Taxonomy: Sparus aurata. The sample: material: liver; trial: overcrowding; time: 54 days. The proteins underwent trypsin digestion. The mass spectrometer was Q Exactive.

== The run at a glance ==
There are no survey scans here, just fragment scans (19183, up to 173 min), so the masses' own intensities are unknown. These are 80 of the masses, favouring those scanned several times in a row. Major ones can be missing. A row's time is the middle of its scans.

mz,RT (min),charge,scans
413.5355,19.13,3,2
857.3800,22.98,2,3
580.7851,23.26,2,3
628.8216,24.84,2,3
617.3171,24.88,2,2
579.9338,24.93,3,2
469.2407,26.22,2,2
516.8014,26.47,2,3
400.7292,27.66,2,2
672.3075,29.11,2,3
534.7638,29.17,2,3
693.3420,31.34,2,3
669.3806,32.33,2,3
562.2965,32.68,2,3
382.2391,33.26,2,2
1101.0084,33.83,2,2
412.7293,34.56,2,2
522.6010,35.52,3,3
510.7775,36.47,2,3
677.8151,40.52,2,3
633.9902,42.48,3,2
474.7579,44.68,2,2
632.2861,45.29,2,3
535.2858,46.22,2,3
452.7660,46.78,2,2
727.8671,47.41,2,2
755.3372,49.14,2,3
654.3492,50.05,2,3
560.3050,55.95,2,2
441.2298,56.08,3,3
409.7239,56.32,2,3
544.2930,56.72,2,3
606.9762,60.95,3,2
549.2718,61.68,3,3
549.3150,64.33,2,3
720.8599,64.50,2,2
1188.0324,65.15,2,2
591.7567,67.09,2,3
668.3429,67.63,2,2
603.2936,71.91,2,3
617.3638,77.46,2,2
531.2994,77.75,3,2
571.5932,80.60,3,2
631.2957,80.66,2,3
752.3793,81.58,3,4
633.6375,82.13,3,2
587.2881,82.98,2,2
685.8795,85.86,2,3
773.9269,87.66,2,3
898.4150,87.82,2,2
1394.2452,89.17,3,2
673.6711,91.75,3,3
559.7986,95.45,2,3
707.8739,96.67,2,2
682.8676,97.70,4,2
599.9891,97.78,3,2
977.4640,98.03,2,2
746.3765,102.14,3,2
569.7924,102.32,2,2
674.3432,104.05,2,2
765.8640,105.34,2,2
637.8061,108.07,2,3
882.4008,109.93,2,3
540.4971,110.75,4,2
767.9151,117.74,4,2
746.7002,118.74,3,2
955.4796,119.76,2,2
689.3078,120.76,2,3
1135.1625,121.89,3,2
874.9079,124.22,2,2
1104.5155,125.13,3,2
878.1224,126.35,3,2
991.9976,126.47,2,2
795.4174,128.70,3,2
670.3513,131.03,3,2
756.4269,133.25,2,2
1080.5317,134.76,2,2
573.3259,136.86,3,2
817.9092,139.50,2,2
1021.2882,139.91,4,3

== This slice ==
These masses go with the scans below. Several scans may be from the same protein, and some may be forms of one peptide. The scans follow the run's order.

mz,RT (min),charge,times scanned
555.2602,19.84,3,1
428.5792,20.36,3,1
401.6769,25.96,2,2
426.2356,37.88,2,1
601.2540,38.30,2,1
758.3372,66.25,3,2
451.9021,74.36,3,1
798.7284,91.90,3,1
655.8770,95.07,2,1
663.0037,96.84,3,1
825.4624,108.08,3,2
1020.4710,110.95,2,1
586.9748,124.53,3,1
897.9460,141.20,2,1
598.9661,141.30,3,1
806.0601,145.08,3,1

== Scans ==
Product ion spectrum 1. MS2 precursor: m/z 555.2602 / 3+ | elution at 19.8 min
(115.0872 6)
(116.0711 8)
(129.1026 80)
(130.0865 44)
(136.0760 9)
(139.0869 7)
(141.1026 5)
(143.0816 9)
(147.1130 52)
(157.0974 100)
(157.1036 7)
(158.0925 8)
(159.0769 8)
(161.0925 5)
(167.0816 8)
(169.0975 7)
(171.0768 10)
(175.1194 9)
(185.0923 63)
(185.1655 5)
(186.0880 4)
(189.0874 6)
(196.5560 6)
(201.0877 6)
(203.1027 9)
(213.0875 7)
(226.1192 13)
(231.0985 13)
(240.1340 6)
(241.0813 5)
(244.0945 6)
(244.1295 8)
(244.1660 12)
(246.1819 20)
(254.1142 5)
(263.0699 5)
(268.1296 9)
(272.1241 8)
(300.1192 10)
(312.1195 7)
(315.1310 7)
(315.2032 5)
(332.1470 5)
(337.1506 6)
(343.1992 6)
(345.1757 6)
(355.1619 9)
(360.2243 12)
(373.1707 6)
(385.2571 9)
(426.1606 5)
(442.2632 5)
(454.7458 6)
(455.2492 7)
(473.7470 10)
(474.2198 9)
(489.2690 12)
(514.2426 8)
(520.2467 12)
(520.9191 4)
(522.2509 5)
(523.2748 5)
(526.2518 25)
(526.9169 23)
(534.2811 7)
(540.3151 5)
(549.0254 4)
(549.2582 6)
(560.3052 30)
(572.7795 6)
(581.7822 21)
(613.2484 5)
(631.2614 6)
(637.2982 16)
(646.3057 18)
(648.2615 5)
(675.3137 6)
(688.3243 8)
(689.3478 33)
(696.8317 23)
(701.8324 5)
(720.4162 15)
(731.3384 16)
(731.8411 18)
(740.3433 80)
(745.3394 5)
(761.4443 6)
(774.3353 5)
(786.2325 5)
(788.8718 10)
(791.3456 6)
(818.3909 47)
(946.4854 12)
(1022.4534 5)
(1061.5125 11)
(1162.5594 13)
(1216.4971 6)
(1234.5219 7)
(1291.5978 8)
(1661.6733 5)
Annotation:
147.1130 y1
246.1819 y2
360.2243 y3
489.2690 y4
560.3052 y5
689.3478 y6
345.1757 y6^2+
818.3909 y7
946.4854 y8
473.7470 y8^2+
1061.5125 y9
1162.5594 y10
581.7822 y10^2+
1291.5978 y11
646.3057 y11^2+
696.8317 y12^2+
740.3433 y13^2+
788.8718 y14^2+
526.2518 y14^3+
185.0923 b2
272.1241 b3
373.1707 b4
129.1026 y1-H2O
130.0865 y1-NH3
343.1992 y3-NH3
522.2509 y9-H2O^2+
572.7795 y10-H2O^2+
637.2982 y11-H2O^2+
731.3384 y13-H2O^2+
167.0816 b2-H2O
254.1142 b3-H2O
355.1619 b4-H2O
157.0974 a2
244.1295 a3
549.2582 prec-H2O^3+
161.0925 int(ST-CO)
171.0768 int(ST-H2O)
189.0874 int(ST)
201.0877 int(EA)
203.1027 int(TE-CO)
213.0875 int(TE-H2O)
231.0985 int(TE)
244.0945 int(EN)
315.1310 int(AEN)
332.1470 int(TET)
474.2198 int(ETDK)
631.2614 int(PSTETD)
731.8411 y13-H2O^2+ iso1
ID: SPSTETDKEEAENVK (prob. 0.99)
From: Endoplasmic reticulum lectin (ERLEC1, A0A671Y2X8)

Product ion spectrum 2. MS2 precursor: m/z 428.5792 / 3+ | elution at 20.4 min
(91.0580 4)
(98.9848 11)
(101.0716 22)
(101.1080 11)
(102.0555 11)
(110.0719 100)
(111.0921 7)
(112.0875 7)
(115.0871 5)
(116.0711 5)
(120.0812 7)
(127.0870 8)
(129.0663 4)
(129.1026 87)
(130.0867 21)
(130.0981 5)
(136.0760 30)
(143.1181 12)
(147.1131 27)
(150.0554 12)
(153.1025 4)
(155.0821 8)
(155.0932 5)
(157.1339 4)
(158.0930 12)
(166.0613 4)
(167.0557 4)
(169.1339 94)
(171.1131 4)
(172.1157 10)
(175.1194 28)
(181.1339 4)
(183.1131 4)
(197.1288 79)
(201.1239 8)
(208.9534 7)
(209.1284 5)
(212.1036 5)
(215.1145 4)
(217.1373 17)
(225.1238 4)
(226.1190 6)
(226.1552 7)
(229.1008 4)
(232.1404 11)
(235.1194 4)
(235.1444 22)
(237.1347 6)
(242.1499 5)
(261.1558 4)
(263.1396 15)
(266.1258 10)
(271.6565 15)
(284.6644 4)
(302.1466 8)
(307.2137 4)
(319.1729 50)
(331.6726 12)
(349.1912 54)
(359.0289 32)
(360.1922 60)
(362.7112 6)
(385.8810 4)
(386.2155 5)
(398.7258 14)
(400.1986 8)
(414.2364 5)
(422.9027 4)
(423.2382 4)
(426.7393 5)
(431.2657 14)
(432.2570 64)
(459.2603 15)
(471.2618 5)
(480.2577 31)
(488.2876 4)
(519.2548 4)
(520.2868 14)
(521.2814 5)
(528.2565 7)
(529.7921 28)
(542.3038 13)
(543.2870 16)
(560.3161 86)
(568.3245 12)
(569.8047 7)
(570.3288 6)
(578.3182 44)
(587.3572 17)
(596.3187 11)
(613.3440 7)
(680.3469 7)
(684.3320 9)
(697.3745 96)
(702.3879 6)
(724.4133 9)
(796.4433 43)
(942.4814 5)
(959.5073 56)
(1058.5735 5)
Annotation:
175.1194 y1
232.1404 y2
319.1729 y3
432.2570 y4
560.3161 y5
697.3745 y6
349.1912 y6^2+
796.4433 y7
398.7258 y7^2+
959.5073 y8
480.2577 y8^2+
1058.5735 y9
529.7921 y9^2+
578.3182 y10^2+
385.8810 y10^3+
226.1552 b2
488.2876 b4
587.3572 b5
724.4133 b6
362.7112 b6^2+
426.7393 b7^2+
158.0930 y1-NH3
215.1145 y2-NH3
302.1466 y3-NH3
542.3038 y5-H2O
543.2870 y5-NH3
271.6565 y5-H2O^2+
680.3469 y6-NH3
942.4814 y8-NH3
521.2814 y9-NH3^2+
569.8047 y10-NH3^2+
209.1284 b2-NH3
307.2137 b3-H2O
471.2618 b4-NH3
570.3288 b5-NH3
101.1080 a1
422.9027 prec-NH3^3+
169.1339 int(PV-CO)
183.1131 int(IS-H2O)
197.1288 int(PV)
201.1239 int(IS)
235.1444 int(VY-CO)
237.1347 int(VH)
242.1499 int(QI)
263.1396 int(VY)
266.1258 int(HQ)
360.1922 int(PVY)
400.1986 int(YVH)
459.2603 int(PVYV)
528.2565 int(YVHQ)
596.3187 int(PVYVH)
101.0716 immonium Q
110.0719 immonium H
112.0875 immonium R-NH3
136.0760 immonium Y
386.2155 y10^3+ iso1
423.2382 prec-NH3^3+ iso1
ID: KPVYVHQISGR (prob. 0.99)
From: a variant or close relative of Zgc:136439 (zgc:136439, A0A671V241)

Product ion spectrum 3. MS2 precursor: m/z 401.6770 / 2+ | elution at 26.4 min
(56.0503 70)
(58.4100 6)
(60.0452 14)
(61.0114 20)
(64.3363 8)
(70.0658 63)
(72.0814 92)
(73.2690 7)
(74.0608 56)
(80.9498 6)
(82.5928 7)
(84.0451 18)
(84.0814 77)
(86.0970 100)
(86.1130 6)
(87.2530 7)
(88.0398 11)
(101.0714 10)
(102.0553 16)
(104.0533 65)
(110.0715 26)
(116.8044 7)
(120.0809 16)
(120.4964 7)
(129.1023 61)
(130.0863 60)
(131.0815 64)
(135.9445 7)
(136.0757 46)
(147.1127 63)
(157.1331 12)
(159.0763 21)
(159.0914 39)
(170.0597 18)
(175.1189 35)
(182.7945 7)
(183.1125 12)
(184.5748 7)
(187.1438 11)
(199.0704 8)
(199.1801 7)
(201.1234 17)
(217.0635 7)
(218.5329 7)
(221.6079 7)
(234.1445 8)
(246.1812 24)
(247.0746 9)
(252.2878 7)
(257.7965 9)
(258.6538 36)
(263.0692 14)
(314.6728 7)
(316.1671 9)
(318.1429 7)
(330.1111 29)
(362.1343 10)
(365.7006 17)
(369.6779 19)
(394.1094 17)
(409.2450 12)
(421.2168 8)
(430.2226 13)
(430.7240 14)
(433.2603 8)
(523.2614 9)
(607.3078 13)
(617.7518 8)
Annotation: no assignments
ID: no reliable match

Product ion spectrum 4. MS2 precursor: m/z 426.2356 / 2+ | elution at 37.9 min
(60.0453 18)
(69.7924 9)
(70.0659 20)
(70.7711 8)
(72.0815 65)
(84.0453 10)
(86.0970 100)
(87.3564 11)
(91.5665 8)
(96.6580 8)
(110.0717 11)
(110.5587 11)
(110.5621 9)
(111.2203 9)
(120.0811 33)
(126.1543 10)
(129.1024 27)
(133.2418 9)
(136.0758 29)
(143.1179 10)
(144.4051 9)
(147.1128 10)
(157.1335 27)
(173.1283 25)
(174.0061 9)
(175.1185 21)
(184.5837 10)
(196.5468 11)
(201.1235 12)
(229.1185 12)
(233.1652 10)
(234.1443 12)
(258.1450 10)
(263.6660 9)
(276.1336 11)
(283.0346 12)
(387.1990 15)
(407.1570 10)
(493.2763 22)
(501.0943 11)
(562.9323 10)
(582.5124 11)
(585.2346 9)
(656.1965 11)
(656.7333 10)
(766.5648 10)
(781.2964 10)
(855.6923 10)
Annotation: no assignments
ID: unidentified

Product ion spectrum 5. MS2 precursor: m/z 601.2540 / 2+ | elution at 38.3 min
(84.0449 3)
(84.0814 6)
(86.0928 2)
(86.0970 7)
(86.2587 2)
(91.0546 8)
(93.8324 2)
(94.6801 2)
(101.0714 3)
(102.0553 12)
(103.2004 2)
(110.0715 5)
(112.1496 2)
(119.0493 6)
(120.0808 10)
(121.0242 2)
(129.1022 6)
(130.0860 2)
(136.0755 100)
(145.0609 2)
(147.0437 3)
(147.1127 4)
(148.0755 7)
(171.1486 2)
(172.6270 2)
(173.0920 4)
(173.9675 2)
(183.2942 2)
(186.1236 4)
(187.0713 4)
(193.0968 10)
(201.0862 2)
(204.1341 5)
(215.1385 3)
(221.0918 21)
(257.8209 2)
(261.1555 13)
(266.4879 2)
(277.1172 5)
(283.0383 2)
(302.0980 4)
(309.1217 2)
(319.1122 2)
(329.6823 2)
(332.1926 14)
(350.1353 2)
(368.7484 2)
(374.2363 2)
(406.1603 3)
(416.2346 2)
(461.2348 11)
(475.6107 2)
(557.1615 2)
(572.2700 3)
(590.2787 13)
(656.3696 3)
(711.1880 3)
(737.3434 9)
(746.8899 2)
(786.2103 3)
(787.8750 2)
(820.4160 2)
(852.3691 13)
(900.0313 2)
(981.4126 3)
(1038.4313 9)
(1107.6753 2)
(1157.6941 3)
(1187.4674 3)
Annotation:
147.1127 y1
204.1341 y2
261.1555 y3
332.1926 y4
461.2348 y5
590.2787 y6
737.3434 y7
852.3691 y8
981.4126 y9
1038.4313 y10
221.0918 b2
350.1353 b3
129.1022 y1-H2O
130.0860 y1-NH3
186.1236 y2-H2O
572.2700 y6-H2O
193.0968 a2
173.0920 int(EA-CO)
187.0713 int(GE)
201.0862 int(EA)
277.1172 int(FE)
302.0980 int(GED)
406.1603 int(FEE)
84.0449 immonium E-H2O
84.0814 immonium K-NH3
102.0553 immonium E
120.0808 immonium F
136.0755 immonium Y
ID: YGEDFEEAGGK (prob. 0.99)
From: L-2-hydroxyglutarate dehydrogenase, mitochondrial (L2HGDH, A0A671X3U8)

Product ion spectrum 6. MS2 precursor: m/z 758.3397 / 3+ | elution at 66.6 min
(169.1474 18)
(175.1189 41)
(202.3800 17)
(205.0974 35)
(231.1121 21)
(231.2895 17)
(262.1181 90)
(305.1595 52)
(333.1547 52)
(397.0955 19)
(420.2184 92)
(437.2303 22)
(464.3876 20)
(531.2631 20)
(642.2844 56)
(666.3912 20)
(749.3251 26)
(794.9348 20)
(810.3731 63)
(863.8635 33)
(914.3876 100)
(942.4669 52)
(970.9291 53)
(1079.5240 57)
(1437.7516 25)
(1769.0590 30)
Annotation:
175.1189 y1
420.2184 y4
810.3731 y8
642.2844 y12^2+
749.3251 y14^2+
863.8635 y16^2+
914.3876 y17^2+
970.9291 y18^2+
205.0974 b2
262.1181 b3
333.1547 b4
305.1595 a4
ID: FGGAITNDVDDRSN(+0.98)GAFDGSTR (prob. 0.85)
From: Soluble scavenger receptor cysteine-rich domain-containing protein SSC5D (LOC115573554, A0A671VY82)

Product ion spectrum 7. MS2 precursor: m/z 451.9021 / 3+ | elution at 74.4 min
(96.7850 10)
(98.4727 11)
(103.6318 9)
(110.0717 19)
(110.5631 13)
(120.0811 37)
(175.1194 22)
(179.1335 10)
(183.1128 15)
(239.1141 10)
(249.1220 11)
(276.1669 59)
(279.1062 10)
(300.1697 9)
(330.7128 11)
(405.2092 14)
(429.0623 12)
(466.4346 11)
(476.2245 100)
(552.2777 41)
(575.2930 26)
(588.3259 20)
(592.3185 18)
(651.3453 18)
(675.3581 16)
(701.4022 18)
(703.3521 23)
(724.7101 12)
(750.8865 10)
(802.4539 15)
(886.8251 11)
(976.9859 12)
Annotation:
175.1194 y1
276.1669 y2
405.2092 y3
552.2777 y4
651.3453 y5
476.2245 b4
575.2930 b5
703.3521 b6
675.3581 a6
120.0811 immonium F
ID: RGFDVQVFETR (prob. 0.99)
From: Kynurenine 3-monooxygenase (KMO, A0A671TRG2)

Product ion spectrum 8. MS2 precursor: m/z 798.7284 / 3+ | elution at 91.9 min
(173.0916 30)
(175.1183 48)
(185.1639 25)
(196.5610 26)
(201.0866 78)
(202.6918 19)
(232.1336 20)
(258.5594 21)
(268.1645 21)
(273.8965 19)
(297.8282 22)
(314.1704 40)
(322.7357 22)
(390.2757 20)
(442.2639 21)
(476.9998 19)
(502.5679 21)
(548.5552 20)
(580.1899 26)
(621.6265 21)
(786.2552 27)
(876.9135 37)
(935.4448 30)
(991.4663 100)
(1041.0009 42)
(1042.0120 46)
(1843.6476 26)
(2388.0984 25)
Annotation:
175.1183 y1
935.4448 y8
876.9135 y15^2+
991.4663 y17^2+
1041.0009 y18^2+
201.0866 b2
314.1704 b3
173.0916 a2
442.2639 int(IVTQ)
ID: EAIVTQADNFVDRPYNAVTDR (prob. 0.90)
From: Cytochrome P450, family 2, subfamily N, polypeptide 13 (LOC115592003, A0A671VYZ4)

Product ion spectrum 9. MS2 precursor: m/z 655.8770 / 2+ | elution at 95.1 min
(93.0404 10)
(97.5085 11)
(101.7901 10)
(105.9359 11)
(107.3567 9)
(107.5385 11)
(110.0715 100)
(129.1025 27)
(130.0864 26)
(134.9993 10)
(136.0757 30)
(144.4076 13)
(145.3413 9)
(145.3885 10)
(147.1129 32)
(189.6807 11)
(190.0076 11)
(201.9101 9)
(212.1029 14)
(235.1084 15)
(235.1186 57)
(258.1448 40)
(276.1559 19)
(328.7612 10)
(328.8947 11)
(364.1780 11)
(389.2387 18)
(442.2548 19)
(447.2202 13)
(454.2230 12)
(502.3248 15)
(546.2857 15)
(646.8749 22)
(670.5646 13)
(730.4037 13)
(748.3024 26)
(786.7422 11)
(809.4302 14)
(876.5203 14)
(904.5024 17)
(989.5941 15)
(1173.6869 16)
Annotation:
147.1129 y1
276.1559 y2
389.2387 y3
502.3248 y4
876.5203 y7
989.5941 y8
1173.6869 y10
235.1186 b2
809.4302 b7
129.1025 y1-H2O
130.0864 y1-NH3
258.1448 y2-H2O
904.5024 b8-H2O
646.8749 prec-H2O^2+
110.0715 immonium H
ID: HPSLNFILLEK (prob. 0.99)
From: L-2-hydroxyglutarate dehydrogenase, mitochondrial (L2HGDH, A0A671X3U8)

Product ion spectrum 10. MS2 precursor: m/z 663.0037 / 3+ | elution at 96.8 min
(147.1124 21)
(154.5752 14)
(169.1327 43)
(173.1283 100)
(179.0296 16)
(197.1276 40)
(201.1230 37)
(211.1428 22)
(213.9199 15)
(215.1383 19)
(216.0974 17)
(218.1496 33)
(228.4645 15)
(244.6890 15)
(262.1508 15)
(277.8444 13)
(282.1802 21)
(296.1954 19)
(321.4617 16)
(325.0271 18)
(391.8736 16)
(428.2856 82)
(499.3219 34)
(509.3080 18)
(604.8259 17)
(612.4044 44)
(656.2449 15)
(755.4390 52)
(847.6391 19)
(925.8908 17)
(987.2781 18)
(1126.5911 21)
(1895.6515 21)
Annotation: no assignments
ID: unassigned

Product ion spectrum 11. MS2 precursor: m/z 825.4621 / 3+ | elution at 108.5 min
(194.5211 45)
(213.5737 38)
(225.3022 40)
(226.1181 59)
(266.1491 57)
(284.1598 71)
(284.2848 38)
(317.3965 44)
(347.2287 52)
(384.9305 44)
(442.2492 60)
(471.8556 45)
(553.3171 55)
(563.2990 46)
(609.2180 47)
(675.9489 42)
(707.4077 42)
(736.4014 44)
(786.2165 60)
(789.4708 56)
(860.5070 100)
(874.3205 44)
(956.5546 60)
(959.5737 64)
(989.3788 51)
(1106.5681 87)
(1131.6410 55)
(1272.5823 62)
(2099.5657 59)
Annotation:
347.2287 y3
789.4708 y7
860.5070 y8
959.5737 y9
956.5546 b8
ID: KLPNQVIYYPQGNVAELSITVK (prob. 0.60)
From: a variant or close relative of Soluble scavenger receptor cysteine-rich domain-containing protein SSC5D (LOC115573554, A0A671VY82), if the peptide is right

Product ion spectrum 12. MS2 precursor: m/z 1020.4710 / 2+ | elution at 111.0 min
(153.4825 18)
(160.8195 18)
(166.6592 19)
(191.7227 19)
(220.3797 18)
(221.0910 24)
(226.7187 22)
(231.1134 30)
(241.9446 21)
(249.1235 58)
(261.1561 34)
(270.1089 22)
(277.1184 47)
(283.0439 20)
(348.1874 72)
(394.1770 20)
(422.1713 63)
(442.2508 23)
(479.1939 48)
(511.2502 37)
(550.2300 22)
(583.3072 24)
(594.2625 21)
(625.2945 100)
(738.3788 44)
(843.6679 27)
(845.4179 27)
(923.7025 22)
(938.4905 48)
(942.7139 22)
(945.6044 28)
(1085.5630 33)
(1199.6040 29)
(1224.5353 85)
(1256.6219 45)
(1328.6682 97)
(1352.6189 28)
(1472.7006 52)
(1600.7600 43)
Annotation:
261.1561 y2
348.1874 y3
511.2502 y4
625.2945 y5
738.3788 y6
938.4905 y8
1085.5630 y9
1199.6040 y10
1256.6219 y11
1472.7006 y13
1600.7600 y15
277.1184 b2
422.1713 b3-H2O
479.1939 b4-H2O
550.2300 b5-H2O
249.1235 a2
221.0910 int(YG)
ID: EFYGASEGNFSLINYSNK (prob. 0.99)
From: long-chain-fatty-acid--CoA ligase (LOC115587047, A0A671VXI1)

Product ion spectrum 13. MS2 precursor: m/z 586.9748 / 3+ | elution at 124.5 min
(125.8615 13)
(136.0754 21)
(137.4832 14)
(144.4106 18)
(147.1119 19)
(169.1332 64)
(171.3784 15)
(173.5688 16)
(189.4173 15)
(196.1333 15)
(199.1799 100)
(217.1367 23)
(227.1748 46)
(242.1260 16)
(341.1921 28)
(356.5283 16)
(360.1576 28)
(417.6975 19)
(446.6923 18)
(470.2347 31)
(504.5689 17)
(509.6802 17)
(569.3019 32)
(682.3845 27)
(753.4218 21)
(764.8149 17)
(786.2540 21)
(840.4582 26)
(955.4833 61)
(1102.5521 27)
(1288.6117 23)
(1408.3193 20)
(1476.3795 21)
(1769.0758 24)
Annotation:
147.1119 y1
341.1921 y3
470.2347 y4
569.3019 y5
682.3845 y6
753.4218 y7
840.4582 y8
955.4833 y9
1102.5521 y10
1288.6117 y12
227.1748 b2
199.1799 a2
360.1576 int(LMD)
ID: IILMDAFDSALVEHGK (prob. 0.99)
From: Long-chain-fatty-acid--CoA ligase (acsl6, A0A671WKI2)

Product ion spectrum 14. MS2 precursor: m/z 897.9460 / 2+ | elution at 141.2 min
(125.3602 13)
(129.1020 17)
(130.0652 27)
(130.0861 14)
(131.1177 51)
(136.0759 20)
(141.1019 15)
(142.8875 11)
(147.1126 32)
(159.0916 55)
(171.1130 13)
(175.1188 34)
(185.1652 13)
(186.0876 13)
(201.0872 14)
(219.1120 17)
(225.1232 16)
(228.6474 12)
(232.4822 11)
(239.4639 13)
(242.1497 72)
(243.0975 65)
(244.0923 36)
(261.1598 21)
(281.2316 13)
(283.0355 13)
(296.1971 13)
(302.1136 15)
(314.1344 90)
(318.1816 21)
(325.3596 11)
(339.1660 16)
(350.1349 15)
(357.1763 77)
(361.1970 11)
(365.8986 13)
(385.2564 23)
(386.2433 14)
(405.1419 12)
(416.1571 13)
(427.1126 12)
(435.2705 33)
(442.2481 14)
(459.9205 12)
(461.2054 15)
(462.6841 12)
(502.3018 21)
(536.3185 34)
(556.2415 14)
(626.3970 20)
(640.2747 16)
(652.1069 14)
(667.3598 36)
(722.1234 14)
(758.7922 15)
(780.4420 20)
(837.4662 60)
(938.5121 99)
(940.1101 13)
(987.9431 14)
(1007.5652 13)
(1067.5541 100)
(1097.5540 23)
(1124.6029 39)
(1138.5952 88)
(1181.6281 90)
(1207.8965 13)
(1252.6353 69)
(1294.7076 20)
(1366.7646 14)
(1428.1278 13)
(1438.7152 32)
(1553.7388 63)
Annotation:
175.1188 y1
435.2705 y3
536.3185 y4
667.3598 y5
780.4420 y6
837.4662 y7
938.5121 y8
1067.5541 y9
1138.5952 y10
1252.6353 y11
1438.7152 y12
1553.7388 y13
242.1497 b2
357.1763 b3
225.1232 b2-NH3
339.1660 b3-H2O
640.2747 b5-NH3
171.1130 int(GL)
186.0876 int(NA)
201.0872 int(AE)
244.0923 int(QD)
261.1598 int(FI)
302.1136 int(DW)
416.1571 int(DWN)
159.0916 immonium W
ID: LQDWNAETGLMTFIR (prob. 0.99)
From: Kynurenine 3-monooxygenase (KMO, A0A671TRG2)

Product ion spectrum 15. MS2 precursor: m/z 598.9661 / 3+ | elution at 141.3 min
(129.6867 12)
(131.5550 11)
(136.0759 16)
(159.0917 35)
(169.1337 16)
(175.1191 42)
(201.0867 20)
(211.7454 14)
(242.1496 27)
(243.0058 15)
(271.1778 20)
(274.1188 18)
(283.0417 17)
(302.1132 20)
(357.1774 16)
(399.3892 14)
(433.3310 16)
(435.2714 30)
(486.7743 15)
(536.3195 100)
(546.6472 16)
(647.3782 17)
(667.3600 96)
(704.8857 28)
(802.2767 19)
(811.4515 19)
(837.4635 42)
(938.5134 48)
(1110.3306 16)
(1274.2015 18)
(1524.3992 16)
Same neutral mass as scan 14, in a different charge state and at about the same time. Recurring here: scan 14's b2, b3, y1, y3, y4, y5, y7 and y8.
Annotation:
175.1191 y1
435.2714 y3
536.3195 y4
667.3600 y5
837.4635 y7
938.5134 y8
242.1496 b2
357.1774 b3
271.1778 y2-NH3
201.0867 int(AE)
274.1188 int(DW-CO)
302.1132 int(DW)
159.0917 immonium W
ID: LQDWNAETGLMTFIR (prob. 0.99)
From: Kynurenine 3-monooxygenase (KMO, A0A671TRG2)

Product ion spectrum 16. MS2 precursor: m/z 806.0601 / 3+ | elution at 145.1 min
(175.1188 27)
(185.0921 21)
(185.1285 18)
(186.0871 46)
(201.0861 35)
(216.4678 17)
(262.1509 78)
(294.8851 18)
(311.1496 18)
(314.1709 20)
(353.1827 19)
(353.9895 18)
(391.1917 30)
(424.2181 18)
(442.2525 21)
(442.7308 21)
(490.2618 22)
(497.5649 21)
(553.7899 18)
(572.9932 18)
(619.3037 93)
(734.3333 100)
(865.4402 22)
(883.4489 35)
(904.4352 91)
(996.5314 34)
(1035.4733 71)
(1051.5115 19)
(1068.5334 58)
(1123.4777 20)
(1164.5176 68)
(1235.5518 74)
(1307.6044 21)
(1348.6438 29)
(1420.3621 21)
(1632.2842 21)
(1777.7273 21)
Annotation:
175.1188 y1
262.1509 y2
391.1917 y3
490.2618 y4
619.3037 y5
734.3333 y6
904.4352 y8
1035.4733 y9
1164.5176 y10
1235.5518 y11
1348.6438 y12
186.0871 b2
1068.5334 b12
1051.5115 b12-NH3
185.0921 int(PS)
185.1285 int(LA)
201.0861 int(AE)
314.1709 int(IAE)
353.1827 int(APSP)
424.2181 int(PSPAA)
ID: NAPSPAATSSLAIAEMVADEVESR (prob. 0.99)
From: L-2-hydroxyglutarate dehydrogenase, mitochondrial (L2HGDH, A0A671X3U8)

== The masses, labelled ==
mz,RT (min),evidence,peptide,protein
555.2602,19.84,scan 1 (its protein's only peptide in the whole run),SPSTETDKEEAENVK,ERLEC1 (rests on one peptide)
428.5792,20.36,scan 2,KPVYVHQISGR,a variant or close relative of Zgc:136439 (A0A671V241)
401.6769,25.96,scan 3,unassigned,-
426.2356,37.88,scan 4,unassigned,-
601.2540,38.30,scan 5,YGEDFEEAGGK,L2HGDH
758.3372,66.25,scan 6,FGGAITNDVDDRSN(+0.98)GAFDGSTR,Soluble scavenger receptor cysteine-rich domain-containing protein SSC5D (A0A671VY82)
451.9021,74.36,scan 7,RGFDVQVFETR,KMO
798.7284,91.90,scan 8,EAIVTQADNFVDRPYNAVTDR,"Cytochrome P450, family 2, subfamily N, polypeptide 13 (A0A671VYZ4)"
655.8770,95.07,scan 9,HPSLNFILLEK,L2HGDH
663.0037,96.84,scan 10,unassigned,-
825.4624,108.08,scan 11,KLPNQVIYYPQGNVAELSITVK (uncertain),"a variant or close relative of Soluble scavenger receptor cysteine-rich domain-containing protein SSC5D (A0A671VY82), if the peptide is right"
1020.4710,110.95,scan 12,EFYGASEGNFSLINYSNK,long-chain-fatty-acid--CoA ligase (A0A671VXI1)
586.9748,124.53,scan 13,IILMDAFDSALVEHGK,acsl6
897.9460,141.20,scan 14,LQDWNAETGLMTFIR,KMO
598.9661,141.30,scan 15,LQDWNAETGLMTFIR,KMO
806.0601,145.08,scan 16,NAPSPAATSSLAIAEMVADEVESR,L2HGDH

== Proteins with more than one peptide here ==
- Scans 5, 9 and 16: 3 peptides of L-2-hydroxyglutarate dehydrogenase, mitochondrial (L2HGDH, A0A671X3U8). These scans cover residues 80-90, 211-221 and 446-469 of its 472 residues.
- Scans 7, 14 and 15: 2 peptides of Kynurenine 3-monooxygenase (KMO, A0A671TRG2). These scans cover residues 33-43 and 139-153 of its 471 residues.